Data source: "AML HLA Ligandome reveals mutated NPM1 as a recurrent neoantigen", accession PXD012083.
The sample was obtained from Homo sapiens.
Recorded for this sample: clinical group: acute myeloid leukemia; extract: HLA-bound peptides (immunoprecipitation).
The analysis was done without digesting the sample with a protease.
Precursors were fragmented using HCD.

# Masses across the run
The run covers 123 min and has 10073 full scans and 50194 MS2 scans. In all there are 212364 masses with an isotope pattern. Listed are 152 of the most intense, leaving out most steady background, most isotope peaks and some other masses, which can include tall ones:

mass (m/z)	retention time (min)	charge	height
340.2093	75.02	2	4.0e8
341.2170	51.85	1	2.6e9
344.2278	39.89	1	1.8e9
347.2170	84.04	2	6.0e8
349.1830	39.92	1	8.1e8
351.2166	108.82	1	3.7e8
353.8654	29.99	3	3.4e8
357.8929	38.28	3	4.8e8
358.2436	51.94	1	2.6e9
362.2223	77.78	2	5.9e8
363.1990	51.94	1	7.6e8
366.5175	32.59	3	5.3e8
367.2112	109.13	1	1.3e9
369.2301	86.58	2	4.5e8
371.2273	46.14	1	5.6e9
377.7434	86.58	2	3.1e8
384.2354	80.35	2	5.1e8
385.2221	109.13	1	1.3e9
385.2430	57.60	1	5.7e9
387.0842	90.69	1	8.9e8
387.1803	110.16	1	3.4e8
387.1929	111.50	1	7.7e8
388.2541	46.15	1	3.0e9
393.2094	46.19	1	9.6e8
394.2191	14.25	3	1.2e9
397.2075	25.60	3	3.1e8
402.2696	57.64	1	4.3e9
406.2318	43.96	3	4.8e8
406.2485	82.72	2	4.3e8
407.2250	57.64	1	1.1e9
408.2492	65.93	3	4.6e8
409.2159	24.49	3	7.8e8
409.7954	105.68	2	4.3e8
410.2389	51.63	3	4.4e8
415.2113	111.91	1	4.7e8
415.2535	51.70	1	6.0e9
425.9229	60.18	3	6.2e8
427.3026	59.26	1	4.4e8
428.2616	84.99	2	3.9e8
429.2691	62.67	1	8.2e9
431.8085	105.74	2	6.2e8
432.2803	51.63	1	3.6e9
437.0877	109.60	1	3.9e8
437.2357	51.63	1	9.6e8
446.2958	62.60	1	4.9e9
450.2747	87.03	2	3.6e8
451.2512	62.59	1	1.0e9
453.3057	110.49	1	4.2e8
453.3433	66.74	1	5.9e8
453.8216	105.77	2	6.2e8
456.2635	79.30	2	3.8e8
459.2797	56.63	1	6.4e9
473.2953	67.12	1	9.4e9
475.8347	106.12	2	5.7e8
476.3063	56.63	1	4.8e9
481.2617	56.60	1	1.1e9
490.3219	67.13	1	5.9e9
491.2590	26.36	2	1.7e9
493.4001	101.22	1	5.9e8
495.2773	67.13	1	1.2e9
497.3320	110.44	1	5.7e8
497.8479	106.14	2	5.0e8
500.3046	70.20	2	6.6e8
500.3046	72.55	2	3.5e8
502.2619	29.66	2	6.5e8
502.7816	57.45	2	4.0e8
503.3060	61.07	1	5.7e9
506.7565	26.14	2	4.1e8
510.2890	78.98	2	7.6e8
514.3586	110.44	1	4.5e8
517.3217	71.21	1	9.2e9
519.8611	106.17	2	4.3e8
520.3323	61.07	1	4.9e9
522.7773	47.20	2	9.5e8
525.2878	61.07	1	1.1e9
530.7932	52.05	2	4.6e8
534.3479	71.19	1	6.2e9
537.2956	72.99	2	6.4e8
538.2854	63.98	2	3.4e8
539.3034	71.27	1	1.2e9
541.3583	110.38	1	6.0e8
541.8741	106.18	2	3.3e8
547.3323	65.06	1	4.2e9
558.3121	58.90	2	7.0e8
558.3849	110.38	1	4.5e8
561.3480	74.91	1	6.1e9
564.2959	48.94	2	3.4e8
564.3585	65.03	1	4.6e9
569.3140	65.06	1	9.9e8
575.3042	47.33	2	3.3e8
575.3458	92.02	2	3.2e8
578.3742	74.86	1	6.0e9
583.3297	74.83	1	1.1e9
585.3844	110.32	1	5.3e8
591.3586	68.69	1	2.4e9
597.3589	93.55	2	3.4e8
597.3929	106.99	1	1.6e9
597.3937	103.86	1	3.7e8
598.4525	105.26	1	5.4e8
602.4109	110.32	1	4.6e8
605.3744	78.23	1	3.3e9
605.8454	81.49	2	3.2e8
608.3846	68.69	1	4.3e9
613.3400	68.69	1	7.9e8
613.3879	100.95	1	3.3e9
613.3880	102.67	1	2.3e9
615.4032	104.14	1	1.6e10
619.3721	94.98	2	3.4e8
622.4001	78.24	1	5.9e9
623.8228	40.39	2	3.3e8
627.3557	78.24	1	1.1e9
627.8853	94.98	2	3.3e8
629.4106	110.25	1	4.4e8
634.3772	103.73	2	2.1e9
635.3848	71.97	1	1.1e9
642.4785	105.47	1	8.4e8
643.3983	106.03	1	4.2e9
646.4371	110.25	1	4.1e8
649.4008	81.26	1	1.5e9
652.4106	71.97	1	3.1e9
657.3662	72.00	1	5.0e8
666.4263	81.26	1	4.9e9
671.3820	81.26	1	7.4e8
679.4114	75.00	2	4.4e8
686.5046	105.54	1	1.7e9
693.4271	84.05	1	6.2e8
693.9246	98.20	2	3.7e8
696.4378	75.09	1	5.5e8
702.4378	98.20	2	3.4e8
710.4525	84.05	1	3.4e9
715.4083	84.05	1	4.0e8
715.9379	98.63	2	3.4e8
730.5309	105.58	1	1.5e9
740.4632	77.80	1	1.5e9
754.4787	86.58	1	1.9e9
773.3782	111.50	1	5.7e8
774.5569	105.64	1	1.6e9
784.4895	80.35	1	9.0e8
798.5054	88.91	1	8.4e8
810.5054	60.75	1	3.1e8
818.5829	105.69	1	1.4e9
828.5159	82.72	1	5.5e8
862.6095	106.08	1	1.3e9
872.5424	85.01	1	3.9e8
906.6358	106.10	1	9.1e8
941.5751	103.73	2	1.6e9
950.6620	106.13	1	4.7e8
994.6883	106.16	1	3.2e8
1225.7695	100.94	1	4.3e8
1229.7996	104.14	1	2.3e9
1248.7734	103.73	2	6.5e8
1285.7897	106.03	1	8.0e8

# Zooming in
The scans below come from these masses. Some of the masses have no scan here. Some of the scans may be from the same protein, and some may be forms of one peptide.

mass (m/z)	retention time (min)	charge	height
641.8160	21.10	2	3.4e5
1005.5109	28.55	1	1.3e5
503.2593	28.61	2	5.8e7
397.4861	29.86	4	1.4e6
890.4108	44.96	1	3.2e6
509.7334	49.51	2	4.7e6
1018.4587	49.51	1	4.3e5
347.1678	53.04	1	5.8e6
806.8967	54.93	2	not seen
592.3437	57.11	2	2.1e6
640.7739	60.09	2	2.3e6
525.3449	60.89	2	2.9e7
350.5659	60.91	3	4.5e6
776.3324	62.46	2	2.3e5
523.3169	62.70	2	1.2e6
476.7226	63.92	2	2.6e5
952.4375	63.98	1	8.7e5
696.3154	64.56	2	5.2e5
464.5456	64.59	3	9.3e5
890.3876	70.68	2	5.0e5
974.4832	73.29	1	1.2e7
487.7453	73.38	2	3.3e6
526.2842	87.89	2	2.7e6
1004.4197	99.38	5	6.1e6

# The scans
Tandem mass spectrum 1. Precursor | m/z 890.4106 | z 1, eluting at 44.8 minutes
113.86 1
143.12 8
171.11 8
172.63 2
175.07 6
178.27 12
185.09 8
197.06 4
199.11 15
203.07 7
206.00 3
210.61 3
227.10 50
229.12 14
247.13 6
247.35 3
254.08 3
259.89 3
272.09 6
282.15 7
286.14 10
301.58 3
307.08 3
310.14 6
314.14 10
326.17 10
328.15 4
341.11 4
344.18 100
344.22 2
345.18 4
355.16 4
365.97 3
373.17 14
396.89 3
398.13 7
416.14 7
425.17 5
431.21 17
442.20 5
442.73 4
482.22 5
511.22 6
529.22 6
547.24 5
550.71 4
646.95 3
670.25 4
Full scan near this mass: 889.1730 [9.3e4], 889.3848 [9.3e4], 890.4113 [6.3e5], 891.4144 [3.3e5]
Likeliest peptide: GIDSSSPEV, fairly confident, 95%
From: Poly(rC)-binding protein 1 (PCBP1, Q15365)
Assigned peaks:
mz,ion
247.13,y2
344.18,y3
431.21,y4
171.11,b2
286.14,b3
373.17,b4
547.24,b6
229.12,y2-H2O
326.17,y3-H2O
355.16,b4-H2O
442.20,b5-H2O
529.22,b6-H2O
143.12,a2
345.18,a4
175.07,internal SS
185.09,internal SP
199.11,internal PE-CO
203.07,internal DS
227.10,internal PE
314.14,internal SPE

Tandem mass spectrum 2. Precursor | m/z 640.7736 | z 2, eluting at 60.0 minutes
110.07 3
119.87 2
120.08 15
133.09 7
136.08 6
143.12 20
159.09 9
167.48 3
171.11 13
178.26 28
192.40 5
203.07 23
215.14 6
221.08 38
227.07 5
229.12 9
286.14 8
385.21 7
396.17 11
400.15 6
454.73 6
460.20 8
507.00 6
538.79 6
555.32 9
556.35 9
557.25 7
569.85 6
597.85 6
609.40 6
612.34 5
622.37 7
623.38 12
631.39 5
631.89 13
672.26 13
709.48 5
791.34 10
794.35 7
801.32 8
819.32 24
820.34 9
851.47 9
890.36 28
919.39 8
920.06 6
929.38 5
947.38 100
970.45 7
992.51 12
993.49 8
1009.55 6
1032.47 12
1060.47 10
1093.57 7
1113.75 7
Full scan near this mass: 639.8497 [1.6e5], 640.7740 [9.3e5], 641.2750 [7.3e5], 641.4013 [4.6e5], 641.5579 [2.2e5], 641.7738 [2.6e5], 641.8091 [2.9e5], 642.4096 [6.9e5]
Likeliest peptide: MMHGGTGFAGIDS, confident, 99%
From: Poly(rC)-binding protein 1 (PCBP1, Q15365)
Assigned peaks:
mz,ion
221.08,y2
400.15,b3
672.26,b7
819.32,b8
890.36,b9
947.38,b10
1060.47,b11
203.07,y2-H2O
801.32,b8-H2O
929.38,b10-H2O
791.34,a8
919.39,a10
1032.47,a11
143.12,internal GI-CO
171.11,internal GI
229.12,internal ID
286.14,internal GID
110.07,imm. H
120.08,imm. F

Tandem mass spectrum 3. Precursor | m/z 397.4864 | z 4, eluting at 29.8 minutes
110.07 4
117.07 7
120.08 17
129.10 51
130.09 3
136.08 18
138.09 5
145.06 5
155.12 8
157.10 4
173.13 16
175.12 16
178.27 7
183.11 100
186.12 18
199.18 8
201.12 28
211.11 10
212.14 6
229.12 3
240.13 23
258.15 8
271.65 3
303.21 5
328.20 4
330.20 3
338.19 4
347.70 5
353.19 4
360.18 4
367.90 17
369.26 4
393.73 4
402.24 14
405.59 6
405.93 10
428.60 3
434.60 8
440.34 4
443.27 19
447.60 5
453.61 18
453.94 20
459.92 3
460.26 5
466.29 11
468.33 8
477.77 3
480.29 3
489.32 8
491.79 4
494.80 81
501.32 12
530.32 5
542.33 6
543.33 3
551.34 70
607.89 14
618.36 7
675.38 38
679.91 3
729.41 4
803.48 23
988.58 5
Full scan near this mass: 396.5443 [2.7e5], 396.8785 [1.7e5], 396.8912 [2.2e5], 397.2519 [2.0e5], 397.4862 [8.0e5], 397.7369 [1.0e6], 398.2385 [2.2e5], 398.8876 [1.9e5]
Likeliest peptide: EVGSIIGKKGESVKR, confident, 99%
From: Poly(rC)-binding protein 1 (PCBP1, Q15365)
Assigned peaks:
mz,ion
175.12,y1
303.21,y2
489.32,y4
618.36,y5
675.38,y6
338.19,y6(2+)
803.48,y7
402.24,y7(2+)
466.29,y8(2+)
988.58,y9
494.80,y9(2+)
330.20,y9(3+)
551.34,y10(2+)
367.90,y10(3+)
607.89,y11(2+)
405.59,y11(3+)
434.60,y12(3+)
679.91,y13(2+)
453.61,y13(3+)
229.12,b2
393.73,y7-NH3(2+)
542.33,y10-H2O(2+)
211.11,b2-H2O
201.12,a2
258.15,a3
117.07,internal GS-CO
129.10,internal VG-CO
145.06,internal GS
157.10,internal VG
186.12,internal GK
453.94,y13(3+) iso1

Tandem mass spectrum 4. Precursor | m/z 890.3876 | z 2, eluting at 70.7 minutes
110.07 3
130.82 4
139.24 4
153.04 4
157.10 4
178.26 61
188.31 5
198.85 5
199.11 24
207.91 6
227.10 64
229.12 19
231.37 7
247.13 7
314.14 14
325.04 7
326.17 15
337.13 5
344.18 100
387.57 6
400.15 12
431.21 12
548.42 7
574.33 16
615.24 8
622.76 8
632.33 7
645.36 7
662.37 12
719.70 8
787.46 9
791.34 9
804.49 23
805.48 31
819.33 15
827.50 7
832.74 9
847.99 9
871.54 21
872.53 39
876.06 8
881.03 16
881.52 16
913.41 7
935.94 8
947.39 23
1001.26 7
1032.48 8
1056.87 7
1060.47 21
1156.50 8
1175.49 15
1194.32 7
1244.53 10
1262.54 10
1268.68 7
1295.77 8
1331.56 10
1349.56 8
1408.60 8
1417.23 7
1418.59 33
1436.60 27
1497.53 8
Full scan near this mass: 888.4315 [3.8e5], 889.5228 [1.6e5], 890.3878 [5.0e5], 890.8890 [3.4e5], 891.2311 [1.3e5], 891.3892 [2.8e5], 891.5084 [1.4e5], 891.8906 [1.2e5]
Relative to scan 2, the neutral mass is about 499.23 Da heavier. The peaks in common include that scan's b3, b8, b10 and b11.
Likeliest peptide: MMHGGTGFAGIDSSSPEV, confident, 99%
From: Poly(rC)-binding protein 1 (PCBP1, Q15365)
Assigned peaks:
mz,ion
247.13,y2
344.18,y3
431.21,y4
400.15,b3
615.24,b6
819.33,b8
947.39,b10
1060.47,b11
1175.49,b12
1262.54,b13
1349.56,b14
1436.60,b15
229.12,y2-H2O
326.17,y3-H2O
1244.53,b13-H2O
622.76,b13-H2O(2+)
1331.56,b14-H2O
1418.59,b15-H2O
791.34,a8
1032.48,a11
1408.60,a15
314.14,internal SPE
110.07,imm. H

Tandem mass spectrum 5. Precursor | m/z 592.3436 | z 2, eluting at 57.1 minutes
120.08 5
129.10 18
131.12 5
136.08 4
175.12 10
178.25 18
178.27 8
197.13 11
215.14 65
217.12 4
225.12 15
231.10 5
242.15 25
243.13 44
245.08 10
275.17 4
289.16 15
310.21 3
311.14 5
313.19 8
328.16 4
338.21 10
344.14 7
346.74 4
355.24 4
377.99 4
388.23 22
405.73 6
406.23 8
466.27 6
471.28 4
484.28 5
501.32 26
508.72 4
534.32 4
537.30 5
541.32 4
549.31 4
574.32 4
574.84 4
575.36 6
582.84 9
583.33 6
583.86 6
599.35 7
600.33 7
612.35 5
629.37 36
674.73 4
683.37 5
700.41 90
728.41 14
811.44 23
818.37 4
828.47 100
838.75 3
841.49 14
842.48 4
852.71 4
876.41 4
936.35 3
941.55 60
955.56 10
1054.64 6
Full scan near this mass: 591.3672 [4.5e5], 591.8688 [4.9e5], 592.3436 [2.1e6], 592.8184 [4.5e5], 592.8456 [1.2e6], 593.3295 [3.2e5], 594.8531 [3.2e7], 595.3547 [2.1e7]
Likeliest peptide: EIIQAQLVNR, confident, 99%
From: Centrosomal protein of 63 kDa (CEP63, Q96MT8)
Assigned peaks:
mz,ion
175.12,y1
289.16,y2
388.23,y3
501.32,y4
629.37,y5
700.41,y6
828.47,y7
941.55,y8
471.28,y8(2+)
1054.64,y9
243.13,b2
484.28,b4
683.37,b6
612.35,y5-NH3
811.44,y7-NH3
225.12,b2-H2O
338.21,b3-H2O
466.27,b4-H2O
537.30,b5-H2O
215.14,a2
242.15,internal IQ
313.19,internal IQA
355.24,internal IIQ

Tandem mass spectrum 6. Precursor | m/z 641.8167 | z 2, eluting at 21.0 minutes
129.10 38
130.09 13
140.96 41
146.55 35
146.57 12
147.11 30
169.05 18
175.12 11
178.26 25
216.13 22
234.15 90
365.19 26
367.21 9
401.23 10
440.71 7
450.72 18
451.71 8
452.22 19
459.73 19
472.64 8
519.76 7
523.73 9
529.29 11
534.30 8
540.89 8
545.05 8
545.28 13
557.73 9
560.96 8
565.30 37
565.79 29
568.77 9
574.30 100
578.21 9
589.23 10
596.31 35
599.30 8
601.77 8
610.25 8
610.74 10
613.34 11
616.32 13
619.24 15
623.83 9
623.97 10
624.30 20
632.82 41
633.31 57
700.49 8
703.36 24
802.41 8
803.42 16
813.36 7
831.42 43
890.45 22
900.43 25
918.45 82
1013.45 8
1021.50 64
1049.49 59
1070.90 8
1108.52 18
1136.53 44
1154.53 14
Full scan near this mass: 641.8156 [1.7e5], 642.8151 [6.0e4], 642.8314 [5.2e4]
Likeliest peptide: RIMQSSQSMSK, confident, 99%
From: Attractin (ATRN, O75882)
Assigned peaks:
mz,ion
147.11,y1
234.15,y2
365.19,y3
452.22,y4
1013.45,y9
401.23,b3
529.29,b4
616.32,b5
703.36,b6
831.42,b7
918.45,b8
459.73,b8(2+)
1049.49,b9
1136.53,b10
129.10,y1-H2O
130.09,y1-NH3
216.13,y2-H2O
1108.52,y10-H2O
599.30,b5-NH3
900.43,b8-H2O
450.72,b8-H2O(2+)
803.42,a7
890.45,a8
1021.50,a9
632.82,precursor-H2O(2+)
633.31,precursor-NH3(2+)

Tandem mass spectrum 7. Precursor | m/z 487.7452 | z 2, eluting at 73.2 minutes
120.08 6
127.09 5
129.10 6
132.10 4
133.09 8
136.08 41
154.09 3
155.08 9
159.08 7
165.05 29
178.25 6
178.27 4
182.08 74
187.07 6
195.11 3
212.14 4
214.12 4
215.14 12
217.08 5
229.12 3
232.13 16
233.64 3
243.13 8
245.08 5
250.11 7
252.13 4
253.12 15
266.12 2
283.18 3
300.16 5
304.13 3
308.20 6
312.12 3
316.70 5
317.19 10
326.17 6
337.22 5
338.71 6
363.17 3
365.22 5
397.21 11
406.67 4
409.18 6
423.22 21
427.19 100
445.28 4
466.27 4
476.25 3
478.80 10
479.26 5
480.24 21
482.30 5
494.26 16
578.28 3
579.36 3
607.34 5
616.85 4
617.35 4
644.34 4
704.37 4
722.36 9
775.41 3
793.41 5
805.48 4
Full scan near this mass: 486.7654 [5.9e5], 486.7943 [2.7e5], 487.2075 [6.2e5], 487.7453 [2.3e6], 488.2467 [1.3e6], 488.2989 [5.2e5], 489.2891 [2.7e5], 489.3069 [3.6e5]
Likeliest peptide: LEGPPLDAY, confident, 99%
From: Poly(rC)-binding protein 1 (PCBP1, Q15365)
Assigned peaks:
mz,ion
182.08,y1
253.12,y2
578.28,y5
243.13,b2
300.16,b3
397.21,b4
494.26,b5
607.34,b6
722.36,b7
793.41,b8
476.25,b5-H2O
704.37,b7-H2O
215.14,a2
466.27,a5
252.13,internal GPP
308.20,internal PPL
326.17,internal PLD
423.22,internal PPLD
136.08,imm. Y

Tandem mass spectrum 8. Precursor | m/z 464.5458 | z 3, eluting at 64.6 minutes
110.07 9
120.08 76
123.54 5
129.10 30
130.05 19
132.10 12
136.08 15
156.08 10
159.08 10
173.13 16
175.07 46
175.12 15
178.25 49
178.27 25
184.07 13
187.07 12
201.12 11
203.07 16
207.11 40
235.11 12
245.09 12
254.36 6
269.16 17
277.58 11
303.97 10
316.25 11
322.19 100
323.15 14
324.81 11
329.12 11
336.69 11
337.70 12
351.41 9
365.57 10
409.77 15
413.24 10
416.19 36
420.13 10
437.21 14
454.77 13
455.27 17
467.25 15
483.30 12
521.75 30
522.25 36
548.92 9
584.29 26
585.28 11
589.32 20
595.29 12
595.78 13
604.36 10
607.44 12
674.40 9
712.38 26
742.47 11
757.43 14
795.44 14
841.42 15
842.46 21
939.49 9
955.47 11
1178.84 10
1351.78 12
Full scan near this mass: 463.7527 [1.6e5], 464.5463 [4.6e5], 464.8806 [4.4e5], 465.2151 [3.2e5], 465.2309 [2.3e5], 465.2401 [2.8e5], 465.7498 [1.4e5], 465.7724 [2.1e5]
Likeliest peptide: DSFSNEKFDFR, confident, 99%
From: Attractin (ATRN, O75882)
Assigned peaks:
mz,ion
175.12,y1
322.19,y2
437.21,y3
584.29,y4
712.38,y5
841.42,y6
955.47,y7
521.75,y8(2+)
595.29,y9(2+)
203.07,b2
175.07,a2
120.08,imm. F
522.25,y8(2+) iso1

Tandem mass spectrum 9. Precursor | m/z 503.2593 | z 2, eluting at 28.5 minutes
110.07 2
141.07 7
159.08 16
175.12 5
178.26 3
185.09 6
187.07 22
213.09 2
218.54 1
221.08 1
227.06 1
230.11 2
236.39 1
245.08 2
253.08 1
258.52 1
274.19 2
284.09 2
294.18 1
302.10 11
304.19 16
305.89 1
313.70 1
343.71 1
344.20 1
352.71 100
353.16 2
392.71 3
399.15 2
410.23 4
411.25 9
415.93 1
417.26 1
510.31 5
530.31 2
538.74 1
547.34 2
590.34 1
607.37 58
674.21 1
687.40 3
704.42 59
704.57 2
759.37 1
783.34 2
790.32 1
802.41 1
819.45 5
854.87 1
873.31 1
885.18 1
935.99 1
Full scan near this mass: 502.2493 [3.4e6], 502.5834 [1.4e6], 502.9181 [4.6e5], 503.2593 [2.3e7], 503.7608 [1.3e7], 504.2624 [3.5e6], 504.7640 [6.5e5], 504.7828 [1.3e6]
Likeliest peptide: GEDPPVHVR, confident, 99%
From: Nephrocystin-4 (NPHP4, O75161)
Assigned peaks:
mz,ion
175.12,y1
274.19,y2
411.25,y3
510.31,y4
607.37,y5
304.19,y5(2+)
704.42,y6
352.71,y6(2+)
819.45,y7
410.23,y7(2+)
187.07,b2
302.10,b3
399.15,b4
590.34,y5-NH3
687.40,y6-NH3
344.20,y6-NH3(2+)
284.09,b3-H2O
159.08,a2
185.09,internal DP-CO
213.09,internal DP
227.06,internal ED-H2O
245.08,internal ED
294.18,internal PPV
530.31,internal PPVHV
110.07,imm. H

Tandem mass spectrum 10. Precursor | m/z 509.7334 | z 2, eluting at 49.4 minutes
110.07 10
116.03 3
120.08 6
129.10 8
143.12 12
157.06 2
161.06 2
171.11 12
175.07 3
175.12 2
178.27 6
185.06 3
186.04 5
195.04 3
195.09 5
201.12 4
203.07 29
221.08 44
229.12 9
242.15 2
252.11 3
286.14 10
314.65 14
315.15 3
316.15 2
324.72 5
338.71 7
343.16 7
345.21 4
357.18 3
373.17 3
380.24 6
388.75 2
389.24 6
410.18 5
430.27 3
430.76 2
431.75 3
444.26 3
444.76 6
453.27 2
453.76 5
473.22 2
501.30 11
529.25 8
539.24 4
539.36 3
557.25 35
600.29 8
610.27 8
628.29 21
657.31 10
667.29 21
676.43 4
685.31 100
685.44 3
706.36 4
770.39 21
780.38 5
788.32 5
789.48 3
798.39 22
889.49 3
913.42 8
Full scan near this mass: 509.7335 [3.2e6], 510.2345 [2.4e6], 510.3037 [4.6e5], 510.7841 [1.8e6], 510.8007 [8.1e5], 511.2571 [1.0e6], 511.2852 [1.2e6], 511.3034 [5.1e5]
Relative to scan 2, this peptide measures about 262.08 Da lighter. Recurring here: scan 2's y2. Moved by the same mass: that scan's b7 to 410.18 (b5 here), b8 to 557.25 (b6 here), b9 to 628.29 (b7 here), b10 to 685.31 (b8 here), b11 to 798.39 (b9 here).
Likeliest peptide: HGGTGFAGIDS, confident, 99%
From: Poly(rC)-binding protein 1 (PCBP1, Q15365)
Assigned peaks:
mz,ion
221.08,y2
195.09,b2
252.11,b3
410.18,b5
557.25,b6
628.29,b7
314.65,b7(2+)
685.31,b8
343.16,b8(2+)
798.39,b9
913.42,b10
203.07,y2-H2O
316.15,y3-H2O
373.17,y4-H2O
539.24,b6-H2O
610.27,b7-H2O
667.29,b8-H2O
780.38,b9-H2O
529.25,a6
600.29,a7
657.31,a8
770.39,a9
143.12,internal GI-CO
171.11,internal GI
201.12,internal ID-CO
229.12,internal ID
242.15,internal AGI
286.14,internal GID
357.18,internal AGID
110.07,imm. H
120.08,imm. F

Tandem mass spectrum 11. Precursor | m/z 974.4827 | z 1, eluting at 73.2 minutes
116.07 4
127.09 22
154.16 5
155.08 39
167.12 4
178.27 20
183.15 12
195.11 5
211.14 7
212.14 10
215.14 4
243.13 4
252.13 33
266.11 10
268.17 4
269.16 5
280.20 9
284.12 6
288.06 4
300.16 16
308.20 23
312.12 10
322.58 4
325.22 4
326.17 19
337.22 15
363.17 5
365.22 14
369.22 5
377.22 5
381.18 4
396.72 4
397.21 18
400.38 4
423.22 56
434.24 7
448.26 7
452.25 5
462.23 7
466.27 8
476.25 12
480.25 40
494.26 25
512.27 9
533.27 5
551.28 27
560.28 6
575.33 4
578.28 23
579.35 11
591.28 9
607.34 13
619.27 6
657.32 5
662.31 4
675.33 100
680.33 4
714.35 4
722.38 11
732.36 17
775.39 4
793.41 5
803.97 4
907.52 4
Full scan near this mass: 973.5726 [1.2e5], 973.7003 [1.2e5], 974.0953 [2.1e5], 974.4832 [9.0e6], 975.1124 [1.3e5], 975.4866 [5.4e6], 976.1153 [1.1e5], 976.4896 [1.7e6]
The same neutral mass as scan 7, in a different charge state and at about the same time. Shared peaks include that scan's b2, b3, b4, b5, b6, b7, b8 and y5.
Likeliest peptide: LEGPPLDAY, confident, 99%
From: Poly(rC)-binding protein 1 (PCBP1, Q15365)
Assigned peaks:
mz,ion
578.28,y5
675.33,y6
732.36,y7
243.13,b2
300.16,b3
397.21,b4
494.26,b5
607.34,b6
722.38,b7
793.41,b8
560.28,y5-H2O
657.32,y6-H2O
714.35,y7-H2O
476.25,b5-H2O
775.39,b8-H2O
215.14,a2
466.27,a5
579.35,a6
252.13,internal GPP
266.11,internal EGP-H2O
284.12,internal EGP
308.20,internal PPL
326.17,internal PLD
365.22,internal GPPL
381.18,internal EGPP
423.22,internal PPLD

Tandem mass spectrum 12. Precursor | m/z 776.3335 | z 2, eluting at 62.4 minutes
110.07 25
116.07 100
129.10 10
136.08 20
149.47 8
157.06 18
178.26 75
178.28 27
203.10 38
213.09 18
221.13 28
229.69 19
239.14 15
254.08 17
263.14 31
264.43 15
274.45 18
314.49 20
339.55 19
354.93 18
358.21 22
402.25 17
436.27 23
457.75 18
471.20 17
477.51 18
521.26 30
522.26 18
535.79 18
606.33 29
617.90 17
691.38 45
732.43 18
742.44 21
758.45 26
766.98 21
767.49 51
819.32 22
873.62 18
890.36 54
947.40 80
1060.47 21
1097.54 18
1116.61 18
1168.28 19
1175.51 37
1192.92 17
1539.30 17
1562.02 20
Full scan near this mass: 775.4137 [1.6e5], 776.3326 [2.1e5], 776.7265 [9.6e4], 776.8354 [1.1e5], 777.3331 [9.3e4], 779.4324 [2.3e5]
Relative to scan 4, the neutral mass is about 228.11 Da lighter. The peaks in common include scan 4's b8, b10, b11 and b12. Shifted by that mass: that scan's y3 to 116.07 (y1 here), y4 to 203.10 (y2 here).
Likeliest peptide: MMHGGTGFAGIDSSSP, fairly confident, 90%
From: Poly(rC)-binding protein 1 (PCBP1, Q15365)
Assigned peaks:
mz,ion
116.07,y1
203.10,y2
819.32,b8
890.36,b9
947.40,b10
1060.47,b11
1175.51,b12
110.07,imm. H

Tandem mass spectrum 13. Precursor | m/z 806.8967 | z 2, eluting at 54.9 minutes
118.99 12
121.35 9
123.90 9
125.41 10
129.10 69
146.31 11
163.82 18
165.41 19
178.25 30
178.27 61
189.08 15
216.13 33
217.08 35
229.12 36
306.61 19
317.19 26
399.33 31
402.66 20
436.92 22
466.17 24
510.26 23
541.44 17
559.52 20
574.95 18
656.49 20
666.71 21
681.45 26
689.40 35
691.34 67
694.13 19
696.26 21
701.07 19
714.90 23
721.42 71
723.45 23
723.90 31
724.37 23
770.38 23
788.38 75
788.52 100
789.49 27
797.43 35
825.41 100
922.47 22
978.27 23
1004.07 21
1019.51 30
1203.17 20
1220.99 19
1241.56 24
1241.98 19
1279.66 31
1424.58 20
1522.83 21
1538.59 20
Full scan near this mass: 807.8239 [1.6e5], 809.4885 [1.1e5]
Likeliest peptide: SKTPEGGPAPPPYSEV, fairly confident, 90%
From: Lysosomal-associated transmembrane protein 5 (LAPTM5, Q13571)
Assigned peaks:
mz,ion
691.34,y6
788.38,y7
216.13,b2
317.19,b3
825.41,b9
922.47,b10
1019.51,b11
510.26,b11(2+)
229.12,y2-H2O
770.38,y7-H2O

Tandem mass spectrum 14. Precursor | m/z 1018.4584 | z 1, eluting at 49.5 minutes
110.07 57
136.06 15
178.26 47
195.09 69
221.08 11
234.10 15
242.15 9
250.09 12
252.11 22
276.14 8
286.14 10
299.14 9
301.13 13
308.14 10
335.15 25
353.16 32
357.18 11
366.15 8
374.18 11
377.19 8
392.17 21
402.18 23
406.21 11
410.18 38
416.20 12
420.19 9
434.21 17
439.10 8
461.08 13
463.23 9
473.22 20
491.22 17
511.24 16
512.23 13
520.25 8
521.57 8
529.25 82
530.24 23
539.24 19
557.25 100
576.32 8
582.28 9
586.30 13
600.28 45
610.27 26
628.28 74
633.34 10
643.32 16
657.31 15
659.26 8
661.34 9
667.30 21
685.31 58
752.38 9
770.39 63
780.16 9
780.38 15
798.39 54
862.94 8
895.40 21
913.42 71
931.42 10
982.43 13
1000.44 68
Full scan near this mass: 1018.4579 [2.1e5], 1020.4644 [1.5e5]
Same neutral mass as scan 10, in a different charge state and at about the same time. The peaks in common include that scan's b3, b5, b6, b7, b8, b9, b10 and y2.
Likeliest peptide: HGGTGFAGIDS, confident, 99%
From: Poly(rC)-binding protein 1 (PCBP1, Q15365)
Assigned peaks:
mz,ion
221.08,y2
195.09,b2
252.11,b3
353.16,b4
410.18,b5
557.25,b6
628.28,b7
685.31,b8
798.39,b9
913.42,b10
392.17,b5-H2O
539.24,b6-H2O
610.27,b7-H2O
667.30,b8-H2O
780.38,b9-H2O
895.40,b10-H2O
529.25,a6
657.31,a8
770.39,a9
1000.44,precursor-H2O
242.15,internal AGI
276.14,internal GFA
286.14,internal GID
357.18,internal AGID
110.07,imm. H

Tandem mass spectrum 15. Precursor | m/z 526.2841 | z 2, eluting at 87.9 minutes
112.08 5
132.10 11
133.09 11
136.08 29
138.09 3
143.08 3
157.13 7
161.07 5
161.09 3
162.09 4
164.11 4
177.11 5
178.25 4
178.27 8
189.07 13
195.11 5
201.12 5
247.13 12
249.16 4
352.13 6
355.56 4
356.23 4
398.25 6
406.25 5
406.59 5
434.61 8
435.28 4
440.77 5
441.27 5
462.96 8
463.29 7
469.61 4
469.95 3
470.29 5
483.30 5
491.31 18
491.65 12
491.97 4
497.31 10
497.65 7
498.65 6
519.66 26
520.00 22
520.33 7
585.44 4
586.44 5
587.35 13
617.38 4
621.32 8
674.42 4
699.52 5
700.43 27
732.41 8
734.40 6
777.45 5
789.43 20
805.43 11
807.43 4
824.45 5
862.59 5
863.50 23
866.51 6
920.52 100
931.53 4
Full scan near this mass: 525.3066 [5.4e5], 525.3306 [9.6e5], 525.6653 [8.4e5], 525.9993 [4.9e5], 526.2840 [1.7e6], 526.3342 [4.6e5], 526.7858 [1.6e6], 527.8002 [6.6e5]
Likeliest peptide: MGYLRIADL, confident, 99%
From: Lysosomal-associated transmembrane protein 5 (LAPTM5, Q13571)
Assigned peaks:
mz,ion
132.10,y1
247.13,y2
587.35,y5
700.43,y6
863.50,y7
920.52,y8
189.07,b2
352.13,b3
621.32,b5
734.40,b6
805.43,b7
161.07,a2
777.45,a7
136.08,imm. Y

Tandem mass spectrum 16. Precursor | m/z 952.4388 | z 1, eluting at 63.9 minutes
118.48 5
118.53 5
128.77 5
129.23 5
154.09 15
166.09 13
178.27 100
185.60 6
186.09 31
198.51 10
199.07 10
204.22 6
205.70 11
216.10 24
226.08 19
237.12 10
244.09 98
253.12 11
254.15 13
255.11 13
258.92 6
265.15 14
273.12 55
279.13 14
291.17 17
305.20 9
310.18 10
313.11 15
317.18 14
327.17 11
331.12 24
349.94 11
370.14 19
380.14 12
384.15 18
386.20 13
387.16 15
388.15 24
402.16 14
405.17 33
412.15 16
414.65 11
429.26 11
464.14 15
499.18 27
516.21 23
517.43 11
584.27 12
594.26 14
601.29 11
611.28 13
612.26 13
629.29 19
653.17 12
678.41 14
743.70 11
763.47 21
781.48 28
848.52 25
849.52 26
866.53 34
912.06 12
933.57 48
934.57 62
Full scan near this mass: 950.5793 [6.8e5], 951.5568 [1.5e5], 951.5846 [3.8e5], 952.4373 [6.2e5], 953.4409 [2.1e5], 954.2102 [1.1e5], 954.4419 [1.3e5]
Likeliest peptide: NESGQLSAF, confident, 99%
From: Translocating chain-associated membrane protein 1 (TRAM1, Q15629)
Assigned peaks:
mz,ion
166.09,y1
237.12,y2
244.09,b2
331.12,b3
388.15,b4
516.21,b5
629.29,b6
370.14,b4-H2O
499.18,b5-NH3
611.28,b6-H2O
612.26,b6-NH3
216.10,a2
255.11,internal SGQ-H2O
273.12,internal SGQ
386.20,internal SGQL
402.16,internal ESGQ

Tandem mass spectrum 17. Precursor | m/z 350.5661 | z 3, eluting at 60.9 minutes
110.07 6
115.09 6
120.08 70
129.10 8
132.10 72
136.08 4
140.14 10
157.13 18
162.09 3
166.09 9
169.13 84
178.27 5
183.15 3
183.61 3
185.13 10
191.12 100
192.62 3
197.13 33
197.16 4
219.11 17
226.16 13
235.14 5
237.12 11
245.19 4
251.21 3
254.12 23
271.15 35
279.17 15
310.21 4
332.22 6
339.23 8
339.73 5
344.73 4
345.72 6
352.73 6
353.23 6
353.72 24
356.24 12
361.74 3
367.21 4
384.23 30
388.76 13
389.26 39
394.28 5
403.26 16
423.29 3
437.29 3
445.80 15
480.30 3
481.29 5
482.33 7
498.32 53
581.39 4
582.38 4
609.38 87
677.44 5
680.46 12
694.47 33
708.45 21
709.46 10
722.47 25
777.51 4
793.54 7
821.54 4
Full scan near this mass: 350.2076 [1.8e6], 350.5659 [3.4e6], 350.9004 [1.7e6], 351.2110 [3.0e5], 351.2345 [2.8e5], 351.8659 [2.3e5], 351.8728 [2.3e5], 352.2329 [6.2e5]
Likeliest peptide: NRLPKPVLL, confident, 99%
From: MMS19 nucleotide excision repair protein homolog (MMS19, Q96T76)
Assigned peaks:
mz,ion
132.10,y1
245.19,y2
271.15,b2
384.23,b3
192.62,b3(2+)
481.29,b4
609.38,b5
353.72,b6(2+)
403.26,b7(2+)
254.12,b2-NH3
367.21,b3-NH3
356.24,a3
581.39,a5
310.21,internal PVL

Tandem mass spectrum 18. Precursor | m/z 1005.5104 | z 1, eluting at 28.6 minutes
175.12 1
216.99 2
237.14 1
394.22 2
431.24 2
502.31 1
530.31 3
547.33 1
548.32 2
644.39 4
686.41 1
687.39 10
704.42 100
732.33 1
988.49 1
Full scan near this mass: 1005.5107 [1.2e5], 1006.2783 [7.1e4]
Likeliest peptide: GEDPPVHVR, fairly confident, 90%
From: Nephrocystin-4 (NPHP4, O75161)
Assigned peaks:
mz,ion
175.12,y1
704.42,y6
732.33,b7
687.39,y6-NH3
988.49,precursor-NH3
237.14,internal VH
431.24,internal PPVH
530.31,internal PPVHV

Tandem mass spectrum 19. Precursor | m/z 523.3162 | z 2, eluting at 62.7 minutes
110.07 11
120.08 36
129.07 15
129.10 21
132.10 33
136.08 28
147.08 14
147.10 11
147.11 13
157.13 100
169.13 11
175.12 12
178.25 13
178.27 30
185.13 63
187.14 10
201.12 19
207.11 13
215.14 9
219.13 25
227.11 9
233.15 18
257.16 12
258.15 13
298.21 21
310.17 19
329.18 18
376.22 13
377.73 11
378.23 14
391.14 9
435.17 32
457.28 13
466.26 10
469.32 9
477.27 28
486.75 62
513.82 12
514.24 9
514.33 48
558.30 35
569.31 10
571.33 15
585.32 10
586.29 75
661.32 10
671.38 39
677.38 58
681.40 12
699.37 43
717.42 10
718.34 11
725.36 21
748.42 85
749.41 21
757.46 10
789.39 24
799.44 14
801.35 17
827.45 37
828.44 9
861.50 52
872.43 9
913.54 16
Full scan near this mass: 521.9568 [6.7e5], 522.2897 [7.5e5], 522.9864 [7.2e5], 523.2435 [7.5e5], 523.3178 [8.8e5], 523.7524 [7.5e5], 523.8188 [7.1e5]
Likeliest peptide: ALLASLTTQK, confident, 99%
From: Attractin (ATRN, O75882)
Assigned peaks:
mz,ion
147.11,y1
376.22,y3
477.27,y4
677.38,y6
748.42,y7
861.50,y8
185.13,b2
298.21,b3
129.10,y1-H2O
257.16,y2-H2O
258.15,y2-NH3
157.13,a2

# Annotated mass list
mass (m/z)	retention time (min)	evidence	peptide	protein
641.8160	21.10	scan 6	RIMQSSQSMSK	ATRN
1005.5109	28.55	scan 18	GEDPPVHVR	NPHP4
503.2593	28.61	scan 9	GEDPPVHVR	NPHP4
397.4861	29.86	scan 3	EVGSIIGKKGESVKR	PCBP1
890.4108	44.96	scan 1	GIDSSSPEV	PCBP1
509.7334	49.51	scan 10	HGGTGFAGIDS	PCBP1
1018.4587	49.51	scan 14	HGGTGFAGIDS	PCBP1
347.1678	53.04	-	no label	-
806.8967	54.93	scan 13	SKTPEGGPAPPPYSEV	LAPTM5
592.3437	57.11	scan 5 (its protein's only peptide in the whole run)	EIIQAQLVNR	CEP63 (rests on one peptide)
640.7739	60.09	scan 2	MMHGGTGFAGIDS	PCBP1
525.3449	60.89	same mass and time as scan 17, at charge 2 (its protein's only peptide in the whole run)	NRLPKPVLL	MMS19 (rests on one peptide)
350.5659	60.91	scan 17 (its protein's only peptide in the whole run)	NRLPKPVLL	MMS19 (rests on one peptide)
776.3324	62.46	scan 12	MMHGGTGFAGIDSSSP	PCBP1
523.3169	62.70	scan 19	ALLASLTTQK	ATRN
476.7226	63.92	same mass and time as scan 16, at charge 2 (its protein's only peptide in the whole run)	NESGQLSAF	TRAM1 (rests on one peptide)
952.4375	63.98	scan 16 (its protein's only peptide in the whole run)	NESGQLSAF	TRAM1 (rests on one peptide)
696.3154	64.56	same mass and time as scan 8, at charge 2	DSFSNEKFDFR	ATRN
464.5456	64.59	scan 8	DSFSNEKFDFR	ATRN
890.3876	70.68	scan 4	MMHGGTGFAGIDSSSPEV	PCBP1
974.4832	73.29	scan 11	LEGPPLDAY	PCBP1
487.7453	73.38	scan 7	LEGPPLDAY	PCBP1
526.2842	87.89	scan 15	MGYLRIADL	LAPTM5
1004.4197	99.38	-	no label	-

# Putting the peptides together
- Scans 1, 2, 3, 4, 7, 10, 11, 12 and 14: 7 peptides of Poly(rC)-binding protein 1 (PCBP1, Q15365). These scans cover residues 24-38, 214-222 and 250-267 of its 356 residues.
- Scans 6, 8 and 19: 3 peptides of Attractin (ATRN, O75882). These scans cover residues 821-830, 840-850 and 1236-1246 of its 1429 residues.
- Scans 13 and 15: 2 peptides of Lysosomal-associated transmembrane protein 5 (LAPTM5, Q13571). These scans cover residues 55-63 and 247-262 of its 262 residues.